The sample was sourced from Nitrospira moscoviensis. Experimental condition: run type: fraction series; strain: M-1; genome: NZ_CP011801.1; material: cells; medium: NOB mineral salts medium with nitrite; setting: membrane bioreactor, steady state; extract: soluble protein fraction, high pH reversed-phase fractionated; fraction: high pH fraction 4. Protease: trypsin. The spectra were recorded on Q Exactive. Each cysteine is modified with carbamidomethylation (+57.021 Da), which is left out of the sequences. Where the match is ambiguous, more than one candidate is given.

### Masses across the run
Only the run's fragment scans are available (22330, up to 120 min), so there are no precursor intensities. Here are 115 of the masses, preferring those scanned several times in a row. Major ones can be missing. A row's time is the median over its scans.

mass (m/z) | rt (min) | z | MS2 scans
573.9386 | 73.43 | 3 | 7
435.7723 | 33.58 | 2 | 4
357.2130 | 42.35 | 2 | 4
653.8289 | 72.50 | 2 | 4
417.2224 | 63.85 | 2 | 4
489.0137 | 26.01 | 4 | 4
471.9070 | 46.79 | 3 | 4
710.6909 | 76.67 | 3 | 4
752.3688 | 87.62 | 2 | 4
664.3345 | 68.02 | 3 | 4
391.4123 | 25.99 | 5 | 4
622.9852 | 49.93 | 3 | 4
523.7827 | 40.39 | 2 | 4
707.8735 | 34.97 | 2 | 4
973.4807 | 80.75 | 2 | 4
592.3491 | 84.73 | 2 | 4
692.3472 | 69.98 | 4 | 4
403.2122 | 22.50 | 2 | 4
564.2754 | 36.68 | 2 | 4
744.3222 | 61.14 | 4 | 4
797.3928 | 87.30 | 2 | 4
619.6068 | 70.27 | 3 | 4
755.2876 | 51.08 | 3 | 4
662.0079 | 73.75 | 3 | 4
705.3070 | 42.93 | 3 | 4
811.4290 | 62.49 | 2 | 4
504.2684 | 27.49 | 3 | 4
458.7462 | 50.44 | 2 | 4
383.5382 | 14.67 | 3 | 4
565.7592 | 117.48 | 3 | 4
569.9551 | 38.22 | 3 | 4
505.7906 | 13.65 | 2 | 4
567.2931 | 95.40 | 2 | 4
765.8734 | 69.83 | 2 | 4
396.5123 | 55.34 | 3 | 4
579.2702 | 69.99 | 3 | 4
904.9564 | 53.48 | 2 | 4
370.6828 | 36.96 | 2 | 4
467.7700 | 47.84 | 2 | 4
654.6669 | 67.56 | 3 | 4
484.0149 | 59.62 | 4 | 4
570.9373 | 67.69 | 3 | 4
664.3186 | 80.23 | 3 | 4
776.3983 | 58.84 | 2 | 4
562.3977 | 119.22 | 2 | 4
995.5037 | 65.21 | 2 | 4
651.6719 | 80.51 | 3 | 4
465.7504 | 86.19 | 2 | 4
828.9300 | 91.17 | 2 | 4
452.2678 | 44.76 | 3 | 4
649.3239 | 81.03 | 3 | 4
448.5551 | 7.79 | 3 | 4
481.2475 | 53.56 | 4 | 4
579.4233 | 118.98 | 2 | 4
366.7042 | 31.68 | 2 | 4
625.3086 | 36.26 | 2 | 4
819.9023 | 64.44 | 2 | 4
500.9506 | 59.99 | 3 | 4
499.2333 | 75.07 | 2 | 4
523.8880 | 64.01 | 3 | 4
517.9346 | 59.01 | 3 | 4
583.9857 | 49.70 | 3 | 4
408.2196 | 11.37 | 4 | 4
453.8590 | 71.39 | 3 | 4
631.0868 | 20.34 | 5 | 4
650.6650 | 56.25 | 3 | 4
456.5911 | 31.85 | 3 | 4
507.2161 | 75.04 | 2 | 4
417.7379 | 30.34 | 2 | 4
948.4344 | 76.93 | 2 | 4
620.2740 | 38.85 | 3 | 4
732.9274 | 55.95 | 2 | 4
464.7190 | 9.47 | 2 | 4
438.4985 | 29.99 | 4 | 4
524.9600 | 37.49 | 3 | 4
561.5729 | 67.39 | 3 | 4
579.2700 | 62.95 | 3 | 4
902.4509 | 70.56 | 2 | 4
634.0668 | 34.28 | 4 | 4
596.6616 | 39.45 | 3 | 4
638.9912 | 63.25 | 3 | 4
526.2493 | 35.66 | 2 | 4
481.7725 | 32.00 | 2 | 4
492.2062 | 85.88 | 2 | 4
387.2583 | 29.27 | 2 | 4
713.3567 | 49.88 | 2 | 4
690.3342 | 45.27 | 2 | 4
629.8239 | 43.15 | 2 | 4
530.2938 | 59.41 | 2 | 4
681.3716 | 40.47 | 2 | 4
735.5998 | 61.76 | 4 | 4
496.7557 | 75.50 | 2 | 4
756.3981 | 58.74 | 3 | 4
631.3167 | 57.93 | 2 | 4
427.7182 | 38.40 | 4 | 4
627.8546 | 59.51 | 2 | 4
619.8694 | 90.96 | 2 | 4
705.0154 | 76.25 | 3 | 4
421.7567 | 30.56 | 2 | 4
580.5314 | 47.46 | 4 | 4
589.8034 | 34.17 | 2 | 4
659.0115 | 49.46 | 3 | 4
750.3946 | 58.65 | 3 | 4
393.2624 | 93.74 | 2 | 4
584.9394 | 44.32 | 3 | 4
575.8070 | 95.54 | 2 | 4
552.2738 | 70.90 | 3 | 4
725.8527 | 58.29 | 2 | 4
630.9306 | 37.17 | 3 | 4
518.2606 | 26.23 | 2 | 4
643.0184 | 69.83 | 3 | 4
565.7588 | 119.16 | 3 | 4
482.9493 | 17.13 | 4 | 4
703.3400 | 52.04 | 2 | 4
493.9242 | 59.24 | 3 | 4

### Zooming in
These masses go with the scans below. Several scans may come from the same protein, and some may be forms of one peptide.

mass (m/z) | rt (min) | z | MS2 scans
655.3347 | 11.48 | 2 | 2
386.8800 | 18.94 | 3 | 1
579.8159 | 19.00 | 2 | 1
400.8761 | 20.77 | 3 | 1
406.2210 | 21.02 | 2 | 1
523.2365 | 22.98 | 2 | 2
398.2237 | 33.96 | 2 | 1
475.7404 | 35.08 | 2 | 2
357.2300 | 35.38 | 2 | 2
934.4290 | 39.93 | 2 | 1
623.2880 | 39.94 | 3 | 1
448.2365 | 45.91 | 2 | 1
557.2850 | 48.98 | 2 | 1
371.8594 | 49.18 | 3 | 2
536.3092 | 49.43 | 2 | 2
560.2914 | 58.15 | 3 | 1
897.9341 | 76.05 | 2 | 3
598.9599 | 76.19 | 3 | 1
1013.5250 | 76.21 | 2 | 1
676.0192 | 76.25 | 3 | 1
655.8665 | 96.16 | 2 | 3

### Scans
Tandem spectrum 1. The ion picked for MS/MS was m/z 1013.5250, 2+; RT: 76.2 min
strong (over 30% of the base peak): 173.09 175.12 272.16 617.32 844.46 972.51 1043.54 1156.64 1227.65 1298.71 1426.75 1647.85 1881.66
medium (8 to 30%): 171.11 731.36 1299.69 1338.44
Fragment ions: {"175.12": "y(1)", "617.32": "y(5)", "731.36": "y(6)", "844.46": "y(7)", "972.51": "y(8)", "1043.54": "y(9)", "1156.64": "y(10)", "1227.65": "y(11)", "1298.71": "y(12)", "1426.75": "y(13)", "171.11": "b(2)", "272.16": "b(3)", "173.09": "int. TA"}
Top candidate: GLTAEQQAALAQLNAEELR - 99%

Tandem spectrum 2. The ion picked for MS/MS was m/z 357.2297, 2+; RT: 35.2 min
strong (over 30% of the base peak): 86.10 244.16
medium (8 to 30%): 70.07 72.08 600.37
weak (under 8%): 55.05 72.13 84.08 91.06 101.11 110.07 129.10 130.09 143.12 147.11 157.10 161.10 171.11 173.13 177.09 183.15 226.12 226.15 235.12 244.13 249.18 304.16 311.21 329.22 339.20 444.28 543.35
Fragment ions: {"147.11": "y(1)", "244.16": "y(2)", "444.28": "y(4)", "543.35": "y(5)", "600.37": "y(6)", "171.11": "b(2)", "129.10": "y(1)-H2O", "130.09": "y(1)-NH3", "226.15": "y(2)-H2O", "339.20": "b(4)-H2O", "143.12": "a(2)", "157.10": "int. GV", "226.12": "int. GVS-H2O", "244.13": "int. GVS", "70.07": "imm. P", "72.08": "imm. V", "84.08": "imm. K-NH3", "86.10": "imm. L/I", "101.11": "imm. K"}
Top candidate: LGVSLPK - 99%

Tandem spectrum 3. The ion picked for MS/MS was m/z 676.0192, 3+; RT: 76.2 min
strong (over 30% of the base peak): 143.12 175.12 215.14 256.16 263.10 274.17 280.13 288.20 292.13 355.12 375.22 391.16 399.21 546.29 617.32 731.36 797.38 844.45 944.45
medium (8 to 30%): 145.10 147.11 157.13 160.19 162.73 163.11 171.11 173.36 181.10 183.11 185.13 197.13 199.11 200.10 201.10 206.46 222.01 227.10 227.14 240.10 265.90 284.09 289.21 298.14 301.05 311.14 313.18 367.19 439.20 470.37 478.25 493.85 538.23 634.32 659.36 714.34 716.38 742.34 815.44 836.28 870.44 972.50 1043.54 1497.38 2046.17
The same neutral mass as scan 1, at another charge and at about the same time. The peaks in common include scan 1's b(2), y(1), y(5), y(6), y(7), y(8) and y(9).
Fragment ions: {"175.12": "y(1)", "288.20": "y(2)", "546.29": "y(4)", "617.32": "y(5)", "731.36": "y(6)", "844.45": "y(7)", "972.50": "y(8)", "1043.54": "y(9)", "171.11": "b(2)", "870.44": "b(9)", "714.34": "y(6)-NH3", "478.25": "y(8)-NH3 2+", "143.12": "a(2)", "256.16": "int. AAL"}
Top candidate: GLTAEQQAALAQLNAEELR - 99%

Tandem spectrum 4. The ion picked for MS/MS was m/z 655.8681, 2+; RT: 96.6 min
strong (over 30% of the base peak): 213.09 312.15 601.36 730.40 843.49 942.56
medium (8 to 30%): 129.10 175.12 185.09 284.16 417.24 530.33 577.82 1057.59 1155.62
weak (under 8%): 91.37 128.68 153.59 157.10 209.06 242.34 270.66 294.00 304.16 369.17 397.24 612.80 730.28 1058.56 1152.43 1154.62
Fragment ions: {"175.12": "y(1)", "304.16": "y(2)", "417.24": "y(3)", "530.33": "y(4)", "601.36": "y(5)", "730.40": "y(6)", "843.49": "y(7)", "942.56": "y(8)", "1057.59": "y(9)", "1154.62": "y(10)", "577.82": "y(10) 2+", "157.10": "b(2)", "369.17": "b(4)", "129.10": "a(2)", "185.09": "int. PD-CO", "213.09": "int. PD", "312.15": "int. VPD", "1155.62": "y(10) 13C"}
Top candidate: GVPDVLEAIIER - 99%

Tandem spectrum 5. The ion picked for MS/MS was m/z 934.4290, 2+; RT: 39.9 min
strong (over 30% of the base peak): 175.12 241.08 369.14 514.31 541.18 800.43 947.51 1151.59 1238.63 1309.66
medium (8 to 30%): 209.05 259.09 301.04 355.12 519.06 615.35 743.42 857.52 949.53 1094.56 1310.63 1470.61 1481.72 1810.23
Fragment ions: {"175.12": "y(1)", "514.31": "y(4)", "615.35": "y(5)", "743.42": "y(7)", "800.43": "y(8)", "947.51": "y(9)", "1094.56": "y(10)", "1151.59": "y(11)", "1238.63": "y(12)", "1309.66": "y(13)", "1481.72": "y(15)", "259.09": "b(2)", "241.08": "b(2)-H2O", "369.14": "b(3)-H2O", "541.18": "b(5)-H2O"}
Top candidate: EEQGDASGFFGGATPNKR - 99%

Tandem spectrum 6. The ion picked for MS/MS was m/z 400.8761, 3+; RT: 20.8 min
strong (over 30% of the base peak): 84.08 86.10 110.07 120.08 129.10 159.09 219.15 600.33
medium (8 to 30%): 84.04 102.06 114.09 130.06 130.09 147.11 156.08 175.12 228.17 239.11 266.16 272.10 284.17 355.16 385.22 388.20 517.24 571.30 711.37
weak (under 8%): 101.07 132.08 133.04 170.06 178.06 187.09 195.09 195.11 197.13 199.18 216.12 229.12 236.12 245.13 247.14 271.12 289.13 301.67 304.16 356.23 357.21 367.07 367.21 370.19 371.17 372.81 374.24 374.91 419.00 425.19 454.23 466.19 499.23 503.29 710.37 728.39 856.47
Fragment ions: {"147.11": "y(1)", "284.17": "y(2)", "385.22": "y(3)", "571.30": "y(4)", "289.13": "b(2)", "388.20": "b(3)", "517.24": "b(4)", "129.10": "y(1)-H2O", "130.09": "y(1)-NH3", "266.16": "y(2)-H2O", "367.21": "y(3)-H2O", "271.12": "b(2)-H2O", "272.10": "b(2)-NH3", "370.19": "b(3)-H2O", "371.17": "b(3)-NH3", "499.23": "b(4)-H2O", "133.04": "a(1)", "357.21": "int. KVE", "425.19": "int. WTH", "84.04": "imm. E-H2O", "84.08": "imm. K-NH3", "86.10": "imm. L/I", "102.06": "imm. E", "110.07": "imm. H", "159.09": "imm. W"}
Top candidate: CKVEIWTHK - 99%

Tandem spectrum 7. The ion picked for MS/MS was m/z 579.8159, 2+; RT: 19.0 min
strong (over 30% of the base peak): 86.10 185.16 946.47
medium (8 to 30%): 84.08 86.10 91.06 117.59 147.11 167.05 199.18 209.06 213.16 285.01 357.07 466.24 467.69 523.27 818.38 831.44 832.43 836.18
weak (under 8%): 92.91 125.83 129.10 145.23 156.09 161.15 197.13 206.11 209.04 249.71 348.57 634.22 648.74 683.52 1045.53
Fragment ions: {"147.11": "y(1)", "831.44": "y(8)", "946.47": "y(9)", "1045.53": "y(10)", "523.27": "y(10) 2+", "213.16": "b(2)", "129.10": "y(1)-H2O", "185.16": "a(2)", "84.08": "imm. K-NH3", "86.10": "imm. L/I"}
Top candidate: IVDGSVRPGMK - 90%

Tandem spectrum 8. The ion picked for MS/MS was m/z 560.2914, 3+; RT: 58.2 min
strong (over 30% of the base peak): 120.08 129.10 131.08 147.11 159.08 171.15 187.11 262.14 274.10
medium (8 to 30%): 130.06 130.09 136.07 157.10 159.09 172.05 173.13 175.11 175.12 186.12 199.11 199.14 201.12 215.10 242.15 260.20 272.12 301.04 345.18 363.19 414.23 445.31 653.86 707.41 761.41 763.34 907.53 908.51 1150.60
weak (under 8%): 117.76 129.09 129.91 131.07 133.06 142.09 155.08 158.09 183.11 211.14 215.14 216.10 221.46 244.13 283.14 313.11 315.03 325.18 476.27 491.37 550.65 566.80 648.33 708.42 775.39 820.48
Fragment ions: {"147.11": "y(1)", "260.20": "y(2)", "445.31": "y(4)", "707.41": "y(6)", "820.48": "y(7)", "907.53": "y(8)", "1150.60": "y(10)", "653.86": "y(12) 2+", "159.08": "b(2)", "274.10": "b(3)", "129.10": "y(1)-H2O", "130.09": "y(1)-NH3", "566.80": "y(10)-H2O 2+", "131.08": "a(2)", "272.12": "int. DVG", "414.23": "int. DGKL", "120.08": "imm. F"}
Top candidate: SADVGVDQSLFDGKLK - 99%

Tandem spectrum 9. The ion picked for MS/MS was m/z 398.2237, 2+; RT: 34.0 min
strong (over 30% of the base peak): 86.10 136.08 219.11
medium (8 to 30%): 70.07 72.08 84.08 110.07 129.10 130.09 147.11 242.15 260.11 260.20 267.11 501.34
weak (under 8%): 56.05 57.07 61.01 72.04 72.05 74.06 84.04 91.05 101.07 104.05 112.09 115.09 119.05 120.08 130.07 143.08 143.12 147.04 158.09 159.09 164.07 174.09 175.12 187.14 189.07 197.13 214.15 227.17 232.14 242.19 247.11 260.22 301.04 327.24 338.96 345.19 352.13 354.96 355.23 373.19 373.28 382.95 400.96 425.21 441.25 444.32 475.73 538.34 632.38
Fragment ions: {"147.11": "y(1)", "260.20": "y(2)", "373.28": "y(3)", "444.32": "y(4)", "501.34": "y(5)", "632.38": "y(6)", "352.13": "b(3)", "129.10": "y(1)-H2O", "130.09": "y(1)-NH3", "242.19": "y(2)-H2O", "267.11": "a(2)", "189.07": "int. MG", "227.17": "int. IL", "242.15": "int. GAI", "260.11": "int. MGA", "355.23": "int. GAIL", "373.19": "int. MGAI", "84.08": "imm. K-NH3", "86.10": "imm. L/I", "104.05": "imm. M", "136.08": "imm. Y"}
Top candidate: YMGAILK - 99%

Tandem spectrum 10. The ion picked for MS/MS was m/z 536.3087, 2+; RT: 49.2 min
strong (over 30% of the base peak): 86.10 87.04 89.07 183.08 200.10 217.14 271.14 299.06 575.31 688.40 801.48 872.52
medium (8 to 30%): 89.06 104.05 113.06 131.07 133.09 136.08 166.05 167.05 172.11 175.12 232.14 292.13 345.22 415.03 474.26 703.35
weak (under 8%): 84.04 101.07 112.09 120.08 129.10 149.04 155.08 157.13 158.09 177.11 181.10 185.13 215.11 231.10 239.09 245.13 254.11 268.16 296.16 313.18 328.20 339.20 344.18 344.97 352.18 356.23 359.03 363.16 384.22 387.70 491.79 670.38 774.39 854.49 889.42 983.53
Fragment ions: {"175.12": "y(1)", "232.14": "y(2)", "345.22": "y(3)", "474.26": "y(4)", "575.31": "y(5)", "688.40": "y(6)", "801.48": "y(7)", "872.52": "y(8)", "200.10": "b(2)", "271.14": "b(3)", "384.22": "b(4)", "158.09": "y(1)-NH3", "215.11": "y(2)-NH3", "328.20": "y(3)-NH3", "670.38": "y(6)-H2O", "491.79": "y(9)-H2O 2+", "183.08": "b(2)-NH3", "254.11": "b(3)-NH3", "356.23": "a(4)", "157.13": "int. AL-CO", "185.13": "int. AL", "231.10": "int. TE", "313.18": "int. QAL", "344.18": "int. LTE", "84.04": "imm. E-H2O", "86.10": "imm. L/I", "101.07": "imm. Q", "112.09": "imm. R-NH3"}
Top candidate: AQALLTELGR - 99%

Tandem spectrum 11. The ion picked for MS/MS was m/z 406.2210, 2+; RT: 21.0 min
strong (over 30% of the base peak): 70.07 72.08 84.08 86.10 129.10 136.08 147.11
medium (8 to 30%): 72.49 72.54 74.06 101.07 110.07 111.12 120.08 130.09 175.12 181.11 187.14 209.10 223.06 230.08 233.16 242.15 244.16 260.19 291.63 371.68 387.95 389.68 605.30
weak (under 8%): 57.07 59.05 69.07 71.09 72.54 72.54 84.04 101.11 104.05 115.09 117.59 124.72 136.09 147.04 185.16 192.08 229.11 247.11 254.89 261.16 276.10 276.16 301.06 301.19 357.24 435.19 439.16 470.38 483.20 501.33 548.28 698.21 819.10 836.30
Against scan 9, the neutral mass is about 15.99 Da heavier. Shared peaks include that scan's y(1), y(2) and y(5).
Fragment ions: {"147.11": "y(1)", "260.19": "y(2)", "501.33": "y(5)", "439.16": "b(4)", "129.10": "y(1)-H2O", "130.09": "y(1)-NH3", "247.11": "b(2)-CH4SO", "242.15": "int. GAI", "276.10": "int. M[Oxidation]GA", "84.08": "imm. K-NH3", "86.10": "imm. L/I", "101.11": "imm. K", "104.05": "imm. M", "136.08": "imm. Y"}
Top candidate: YM[Oxidation]GAILK - 95%

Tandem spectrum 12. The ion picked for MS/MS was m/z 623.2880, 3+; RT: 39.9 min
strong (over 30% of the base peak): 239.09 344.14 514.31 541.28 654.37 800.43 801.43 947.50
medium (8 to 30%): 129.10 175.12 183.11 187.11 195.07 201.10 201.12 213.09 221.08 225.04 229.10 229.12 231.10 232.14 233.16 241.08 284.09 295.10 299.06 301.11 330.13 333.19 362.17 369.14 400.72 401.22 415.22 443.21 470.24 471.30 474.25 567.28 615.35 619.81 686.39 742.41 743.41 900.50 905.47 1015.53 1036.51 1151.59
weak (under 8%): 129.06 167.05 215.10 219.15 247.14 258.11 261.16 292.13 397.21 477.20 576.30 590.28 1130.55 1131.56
The same neutral mass as scan 5, in a different charge state and at about the same time. Shared peaks include that scan's y(1), y(4), y(5), y(7), y(8), y(9) and y(11).
Fragment ions: {"175.12": "y(1)", "514.31": "y(4)", "615.35": "y(5)", "686.39": "y(6)", "743.41": "y(7)", "800.43": "y(8)", "400.72": "y(8) 2+", "947.50": "y(9)", "474.25": "y(9) 2+", "1151.59": "y(11)", "576.30": "y(11) 2+", "619.81": "y(12) 2+", "241.08": "b(2)-H2O", "369.14": "b(3)-H2O", "231.10": "a(2)", "292.13": "int. SGF", "301.11": "int. QGD"}
Top candidate: EEQGDASGFFGGATPNKR - 99%
Another precursor seems to contribute: LDDVFIAHTGR (2+, m/z 622.32): b(2) 229.12, y(2) 232.14, y(3) 333.19, b(3) 344.14, b(4) 443.21, y(4) 470.24, y(5) 541.28, b(5) 590.28, y(6) 654.37, y(7) 801.43, y(8) 900.50, y(9) 1015.53, y(10) 1130.55

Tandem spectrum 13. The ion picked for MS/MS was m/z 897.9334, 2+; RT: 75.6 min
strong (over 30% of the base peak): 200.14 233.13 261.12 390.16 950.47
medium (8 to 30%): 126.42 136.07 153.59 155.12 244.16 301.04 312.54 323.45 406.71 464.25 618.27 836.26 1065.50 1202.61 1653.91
Fragment ions: {"244.16": "y(2)", "464.25": "y(4)", "950.47": "y(10)", "1065.50": "y(11)", "200.14": "a(2)", "233.13": "int. PY-CO", "261.12": "int. PY", "618.27": "int. PYELD", "136.07": "imm. Y"}
Top candidate: NIPYELDPGGGAFYGPK - 90%

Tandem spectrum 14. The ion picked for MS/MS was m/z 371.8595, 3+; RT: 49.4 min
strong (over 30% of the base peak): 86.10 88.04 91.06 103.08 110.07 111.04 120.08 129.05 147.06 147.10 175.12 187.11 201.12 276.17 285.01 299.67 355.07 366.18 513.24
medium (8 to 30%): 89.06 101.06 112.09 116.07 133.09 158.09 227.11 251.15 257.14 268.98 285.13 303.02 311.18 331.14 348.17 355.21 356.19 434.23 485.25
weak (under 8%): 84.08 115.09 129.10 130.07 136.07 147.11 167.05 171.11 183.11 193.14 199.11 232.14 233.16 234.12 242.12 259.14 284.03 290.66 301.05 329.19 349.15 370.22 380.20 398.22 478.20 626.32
Fragment ions: {"175.12": "y(1)", "276.17": "y(2)", "187.11": "y(3) 2+", "366.18": "b(3)", "513.24": "b(4)", "158.09": "y(1)-NH3", "259.14": "y(2)-NH3", "355.21": "y(3)-H2O", "356.19": "y(3)-NH3", "348.17": "b(3)-H2O", "88.04": "a(1)", "201.12": "a(2)", "485.25": "a(4)", "171.11": "int. PT-CO", "199.11": "int. PT", "251.15": "int. IH", "257.14": "int. HF-CO", "285.13": "int. HF", "398.22": "int. IHF", "86.10": "imm. L/I", "110.07": "imm. H", "112.09": "imm. R-NH3", "120.08": "imm. F"}
Top candidate: DIHFLDPTR - 99%

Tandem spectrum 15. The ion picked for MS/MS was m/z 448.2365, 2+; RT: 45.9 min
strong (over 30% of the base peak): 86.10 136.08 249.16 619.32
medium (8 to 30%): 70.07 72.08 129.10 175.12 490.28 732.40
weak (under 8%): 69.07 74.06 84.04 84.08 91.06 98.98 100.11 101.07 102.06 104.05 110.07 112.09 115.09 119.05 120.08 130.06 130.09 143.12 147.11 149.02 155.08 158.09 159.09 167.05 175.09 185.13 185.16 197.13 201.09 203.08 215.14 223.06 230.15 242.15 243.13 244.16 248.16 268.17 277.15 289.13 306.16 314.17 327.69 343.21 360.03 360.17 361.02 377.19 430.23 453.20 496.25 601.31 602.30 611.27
Fragment ions: {"175.12": "y(1)", "306.16": "y(2)", "377.19": "y(3)", "490.28": "y(4)", "619.32": "y(5)", "732.40": "y(6)", "277.15": "b(2)", "158.09": "y(1)-NH3", "289.13": "y(2)-NH3", "360.17": "y(3)-NH3", "601.31": "y(5)-H2O", "249.16": "a(2)", "175.09": "int. AM-CO", "185.13": "int. LA", "203.08": "int. AM", "215.14": "int. LE-CO", "243.13": "int. LE", "314.17": "int. ELA", "84.04": "imm. E-H2O", "86.10": "imm. L/I", "102.06": "imm. E", "104.05": "imm. M", "112.09": "imm. R-NH3", "136.08": "imm. Y"}
Top candidate: YLELAMR - 99%

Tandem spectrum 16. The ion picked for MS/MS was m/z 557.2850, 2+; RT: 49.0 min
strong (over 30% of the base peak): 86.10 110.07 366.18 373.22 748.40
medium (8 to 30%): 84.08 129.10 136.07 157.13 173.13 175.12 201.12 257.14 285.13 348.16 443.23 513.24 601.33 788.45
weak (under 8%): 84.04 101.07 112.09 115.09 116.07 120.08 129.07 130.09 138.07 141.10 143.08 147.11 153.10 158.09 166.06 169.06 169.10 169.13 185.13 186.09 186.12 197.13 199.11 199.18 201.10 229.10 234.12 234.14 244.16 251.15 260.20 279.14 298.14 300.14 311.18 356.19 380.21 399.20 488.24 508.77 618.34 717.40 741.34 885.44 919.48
Same neutral mass as scan 14, at another charge and at about the same time. The peaks in common include that scan's b(3), b(4) and y(1).
Fragment ions: {"175.12": "y(1)", "373.22": "y(3)", "488.24": "y(4)", "601.33": "y(5)", "748.40": "y(6)", "443.23": "y(7) 2+", "366.18": "b(3)", "513.24": "b(4)", "158.09": "y(1)-NH3", "356.19": "y(3)-NH3", "348.16": "b(3)-H2O", "201.12": "a(2)", "199.11": "int. PT", "251.15": "int. IH", "257.14": "int. HF-CO", "285.13": "int. HF", "86.10": "imm. L/I", "110.07": "imm. H", "112.09": "imm. R-NH3", "120.08": "imm. F"}
Top candidate: DIHFLDPTR - 99%

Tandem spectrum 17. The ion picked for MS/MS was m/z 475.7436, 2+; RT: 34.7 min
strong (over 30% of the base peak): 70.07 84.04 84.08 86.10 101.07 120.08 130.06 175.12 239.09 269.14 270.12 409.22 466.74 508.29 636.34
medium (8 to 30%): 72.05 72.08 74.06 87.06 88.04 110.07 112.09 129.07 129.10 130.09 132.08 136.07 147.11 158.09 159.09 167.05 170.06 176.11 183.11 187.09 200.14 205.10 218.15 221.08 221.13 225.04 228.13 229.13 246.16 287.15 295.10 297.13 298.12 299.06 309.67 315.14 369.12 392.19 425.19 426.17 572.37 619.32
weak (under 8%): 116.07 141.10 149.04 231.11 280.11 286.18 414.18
Fragment ions: {"175.12": "y(1)", "246.16": "y(2)", "409.22": "y(3)", "508.29": "y(4)", "636.34": "y(5)", "315.14": "b(2)", "158.09": "y(1)-NH3", "229.13": "y(2)-NH3", "392.19": "y(3)-NH3", "619.32": "y(5)-NH3", "297.13": "b(2)-H2O", "298.12": "b(2)-NH3", "425.19": "b(3)-H2O", "426.17": "b(3)-NH3", "101.07": "a(1)", "287.15": "a(2)", "466.74": "precursor-H2O 2+", "72.08": "imm. V", "84.04": "imm. Q-NH3", "112.09": "imm. R-NH3", "136.07": "imm. Y", "159.09": "imm. W"}
Top candidate: QWQVYAR - 99%

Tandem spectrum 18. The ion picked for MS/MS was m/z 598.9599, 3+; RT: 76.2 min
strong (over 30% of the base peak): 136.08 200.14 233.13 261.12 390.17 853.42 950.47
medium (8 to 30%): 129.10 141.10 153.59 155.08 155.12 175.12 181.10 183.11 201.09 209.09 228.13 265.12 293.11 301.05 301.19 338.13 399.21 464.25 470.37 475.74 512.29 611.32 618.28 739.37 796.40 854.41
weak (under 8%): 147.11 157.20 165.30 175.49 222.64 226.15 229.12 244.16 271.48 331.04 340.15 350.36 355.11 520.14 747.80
Same neutral mass as scan 13, at another charge. The peaks in common include that scan's y(2), y(4) and y(10).
Fragment ions: {"147.11": "y(1)", "244.16": "y(2)", "301.19": "y(3)", "464.25": "y(4)", "611.32": "y(5)", "739.37": "y(7)", "796.40": "y(8)", "853.42": "y(9)", "950.47": "y(10)", "475.74": "y(10) 2+", "228.13": "b(2)", "129.10": "y(1)-H2O", "226.15": "y(2)-H2O", "200.14": "a(2)", "390.17": "int. PYE", "618.28": "int. PYELD", "136.08": "imm. Y"}
Top candidate: NIPYELDPGGGAFYGPK - 99%

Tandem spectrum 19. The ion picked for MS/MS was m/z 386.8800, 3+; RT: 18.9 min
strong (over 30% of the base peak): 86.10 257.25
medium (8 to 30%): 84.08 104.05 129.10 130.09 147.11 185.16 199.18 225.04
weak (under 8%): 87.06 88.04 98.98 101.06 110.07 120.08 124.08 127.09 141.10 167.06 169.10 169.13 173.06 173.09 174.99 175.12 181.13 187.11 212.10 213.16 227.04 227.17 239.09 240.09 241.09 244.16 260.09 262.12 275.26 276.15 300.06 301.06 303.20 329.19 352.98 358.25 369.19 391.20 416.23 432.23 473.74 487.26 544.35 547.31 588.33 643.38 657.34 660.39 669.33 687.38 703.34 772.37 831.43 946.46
Same neutral mass as scan 7, at another charge and at about the same time. Shared peaks include scan 7's b(2), y(1), y(8) and y(9).
Fragment ions: {"147.11": "y(1)", "432.23": "y(4)", "588.33": "y(5)", "831.43": "y(8)", "416.23": "y(8) 2+", "946.46": "y(9)", "473.74": "y(9) 2+", "213.16": "b(2)", "129.10": "y(1)-H2O", "130.09": "y(1)-NH3", "185.16": "a(2)", "169.10": "int. SV-H2O", "173.06": "int. DG", "187.11": "int. SV", "260.09": "int. DGS", "84.08": "imm. K-NH3", "86.10": "imm. L/I", "88.04": "imm. D", "104.05": "imm. M"}
Top candidate: IVDGSVRPGMK - 99%

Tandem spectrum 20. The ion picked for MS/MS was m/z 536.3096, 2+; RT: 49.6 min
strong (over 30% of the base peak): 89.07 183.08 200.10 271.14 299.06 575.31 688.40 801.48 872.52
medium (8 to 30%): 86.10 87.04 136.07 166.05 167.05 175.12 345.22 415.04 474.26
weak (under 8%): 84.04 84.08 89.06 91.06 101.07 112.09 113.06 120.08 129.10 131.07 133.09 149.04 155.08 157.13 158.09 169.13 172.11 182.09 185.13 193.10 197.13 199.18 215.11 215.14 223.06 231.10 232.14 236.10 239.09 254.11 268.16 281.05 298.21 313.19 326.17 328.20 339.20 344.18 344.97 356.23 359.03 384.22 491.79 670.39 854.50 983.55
The same precursor as scan 10 and at about the same time. Recurring here: that scan's y(1), y(2), y(3), y(4), y(5), y(6), y(7) and y(8).
Fragment ions: {"175.12": "y(1)", "232.14": "y(2)", "345.22": "y(3)", "474.26": "y(4)", "575.31": "y(5)", "688.40": "y(6)", "801.48": "y(7)", "872.52": "y(8)", "200.10": "b(2)", "271.14": "b(3)", "384.22": "b(4)", "158.09": "y(1)-NH3", "215.11": "y(2)-NH3", "328.20": "y(3)-NH3", "670.39": "y(6)-H2O", "854.50": "y(8)-H2O", "983.55": "y(9)-NH3", "491.79": "y(9)-H2O 2+", "182.09": "b(2)-H2O", "183.08": "b(2)-NH3", "254.11": "b(3)-NH3", "172.11": "a(2)", "356.23": "a(4)", "157.13": "int. AL-CO", "185.13": "int. AL", "197.13": "int. LT-H2O", "215.14": "int. LT", "231.10": "int. TE", "298.21": "int. ALL", "313.19": "int. QAL", "326.17": "int. LTE-H2O", "344.18": "int. LTE", "84.04": "imm. E-H2O", "86.10": "imm. L/I", "101.07": "imm. Q", "112.09": "imm. R-NH3"}
Top candidate: AQALLTELGR - 99%

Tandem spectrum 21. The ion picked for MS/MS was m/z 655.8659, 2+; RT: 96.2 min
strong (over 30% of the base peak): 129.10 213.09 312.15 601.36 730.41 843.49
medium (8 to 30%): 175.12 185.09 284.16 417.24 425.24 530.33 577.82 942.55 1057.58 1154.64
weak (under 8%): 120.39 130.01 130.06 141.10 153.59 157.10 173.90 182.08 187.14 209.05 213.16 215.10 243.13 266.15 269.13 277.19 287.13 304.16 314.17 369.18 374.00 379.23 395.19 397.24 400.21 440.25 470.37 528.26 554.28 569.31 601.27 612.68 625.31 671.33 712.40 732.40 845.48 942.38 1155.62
The same precursor as scan 4 and at about the same time. Recurring here: that scan's y(4), y(5), y(6), y(7), y(8), y(9), y(10) and y(10) 2+.
Fragment ions: {"175.12": "y(1)", "304.16": "y(2)", "417.24": "y(3)", "530.33": "y(4)", "601.36": "y(5)", "730.41": "y(6)", "843.49": "y(7)", "942.55": "y(8)", "1057.58": "y(9)", "1154.64": "y(10)", "577.82": "y(10) 2+", "157.10": "b(2)", "369.18": "b(4)", "287.13": "y(2)-NH3", "400.21": "y(3)-NH3", "712.40": "y(6)-H2O", "569.31": "y(10)-NH3 2+", "129.10": "a(2)", "185.09": "int. PD-CO", "213.09": "int. PD", "213.16": "int. VL", "215.10": "int. DV", "243.13": "int. LE", "312.15": "int. VPD", "314.17": "int. LEA", "425.24": "int. PDVL", "554.28": "int. PDVLE"}
Top candidate: GVPDVLEAIIER - 99%

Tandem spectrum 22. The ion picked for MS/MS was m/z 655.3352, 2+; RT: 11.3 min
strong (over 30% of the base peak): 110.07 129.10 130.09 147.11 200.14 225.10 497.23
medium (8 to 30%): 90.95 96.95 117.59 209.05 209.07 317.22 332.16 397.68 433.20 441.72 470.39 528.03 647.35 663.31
Fragment ions: {"147.11": "y(1)", "317.22": "y(3)", "647.35": "y(6)", "225.10": "b(2)", "663.31": "b(6)", "332.16": "b(6) 2+", "397.68": "b(7) 2+", "433.20": "b(8) 2+", "497.23": "b(9) 2+", "129.10": "y(1)-H2O", "130.09": "y(1)-NH3", "110.07": "imm. H"}
Top candidate: HSSTHIMAQAVK - 99%

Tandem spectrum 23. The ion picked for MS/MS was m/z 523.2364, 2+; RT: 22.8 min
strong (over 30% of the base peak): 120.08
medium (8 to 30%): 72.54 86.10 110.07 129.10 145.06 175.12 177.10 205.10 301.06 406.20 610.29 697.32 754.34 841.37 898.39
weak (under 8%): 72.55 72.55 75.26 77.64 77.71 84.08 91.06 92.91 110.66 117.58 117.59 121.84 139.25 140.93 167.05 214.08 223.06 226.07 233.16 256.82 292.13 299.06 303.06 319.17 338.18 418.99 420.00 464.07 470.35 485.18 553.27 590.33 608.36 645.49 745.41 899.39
Fragment ions: {"175.12": "y(1)", "319.17": "y(3)", "406.20": "y(4)", "553.27": "y(5)", "610.29": "y(6)", "697.32": "y(7)", "754.34": "y(8)", "841.37": "y(9)", "898.39": "y(10)", "205.10": "b(2)", "292.13": "b(3)", "177.10": "a(2)", "145.06": "int. GS", "120.08": "imm. F"}
Top candidate: FGSGSGFSGSR - 99%

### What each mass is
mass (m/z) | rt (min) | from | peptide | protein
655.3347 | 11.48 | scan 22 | HSSTHIMAQAVK | thrS
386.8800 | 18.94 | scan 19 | IVDGSVRPGMK | lepA
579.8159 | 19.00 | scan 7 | IVDGSVRPGMK | lepA
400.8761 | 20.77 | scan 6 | CKVEIWTHK | Putative pterin-4-alpha-carbinolamine dehydratase (A0A0K2G692)
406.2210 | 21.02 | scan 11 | YM[Oxidation]GAILK | lepA
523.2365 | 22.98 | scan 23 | FGSGSGFSGSR | Pentapeptide repeat-containing protein (A0A0K2G9W8)
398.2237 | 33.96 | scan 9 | YMGAILK | lepA
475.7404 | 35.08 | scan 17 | QWQVYAR | Putative Vitamin B12 transporter BtuB (A0A0K2GBC1)
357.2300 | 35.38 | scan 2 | LGVSLPK | Putative Vitamin B12 transporter BtuB (A0A0K2GBC1)
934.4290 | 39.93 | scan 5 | EEQGDASGFFGGATPNKR | Putative Vitamin B12 transporter BtuB (A0A0K2GBC1)
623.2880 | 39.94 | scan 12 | EEQGDASGFFGGATPNKR | Putative Vitamin B12 transporter BtuB (A0A0K2GBC1)
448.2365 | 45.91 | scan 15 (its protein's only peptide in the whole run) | YLELAMR | lysC (rests on one peptide)
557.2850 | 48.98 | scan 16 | DIHFLDPTR | lepA
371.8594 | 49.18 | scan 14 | DIHFLDPTR | lepA
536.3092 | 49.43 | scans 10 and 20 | AQALLTELGR | Putative pterin-4-alpha-carbinolamine dehydratase (A0A0K2G692)
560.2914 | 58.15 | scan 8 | SADVGVDQSLFDGKLK | Putative Vitamin B12 transporter BtuB (A0A0K2GBC1)
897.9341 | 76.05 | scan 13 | NIPYELDPGGGAFYGPK | thrS
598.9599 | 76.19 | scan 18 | NIPYELDPGGGAFYGPK | thrS
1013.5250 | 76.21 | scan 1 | GLTAEQQAALAQLNAEELR | Pentapeptide repeat-containing protein (A0A0K2G9W8)
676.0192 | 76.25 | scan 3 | GLTAEQQAALAQLNAEELR | Pentapeptide repeat-containing protein (A0A0K2G9W8)
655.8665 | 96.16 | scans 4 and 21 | GVPDVLEAIIER | lepA

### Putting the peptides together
- Scans 1, 3 and 23: 2 peptides of Pentapeptide repeat-containing protein (NITMOv2_1338, A0A0K2G9W8). These scans cover residues 99-117 and 244-254 of its 359 residues.
- Scans 2, 5, 8, 12 and 17: 4 peptides of Putative Vitamin B12 transporter BtuB (NITMOv2_1830, A0A0K2GBC1). These scans cover residues 238-244, 378-395, 481-496 and 638-644 of its 674 residues.
- Scans 4, 7, 9, 11, 14, 16, 19 and 21: 4 peptides of Elongation factor 4 (lepA, A0A0K2GGF0). These scans cover residues 169-180, 213-223, 415-421 and 432-440 of its 599 residues.
- Scans 6, 10 and 20: 2 peptides of Putative pterin-4-alpha-carbinolamine dehydratase (NITMOv2_0037, A0A0K2G692). These scans cover residues 23-32 and 81-89 of its 116 residues.
- Scans 13, 18 and 22: 2 peptides of Threonine--tRNA ligase (thrS, A0A0K2G831). These scans cover residues 72-83 and 449-465 of its 643 residues.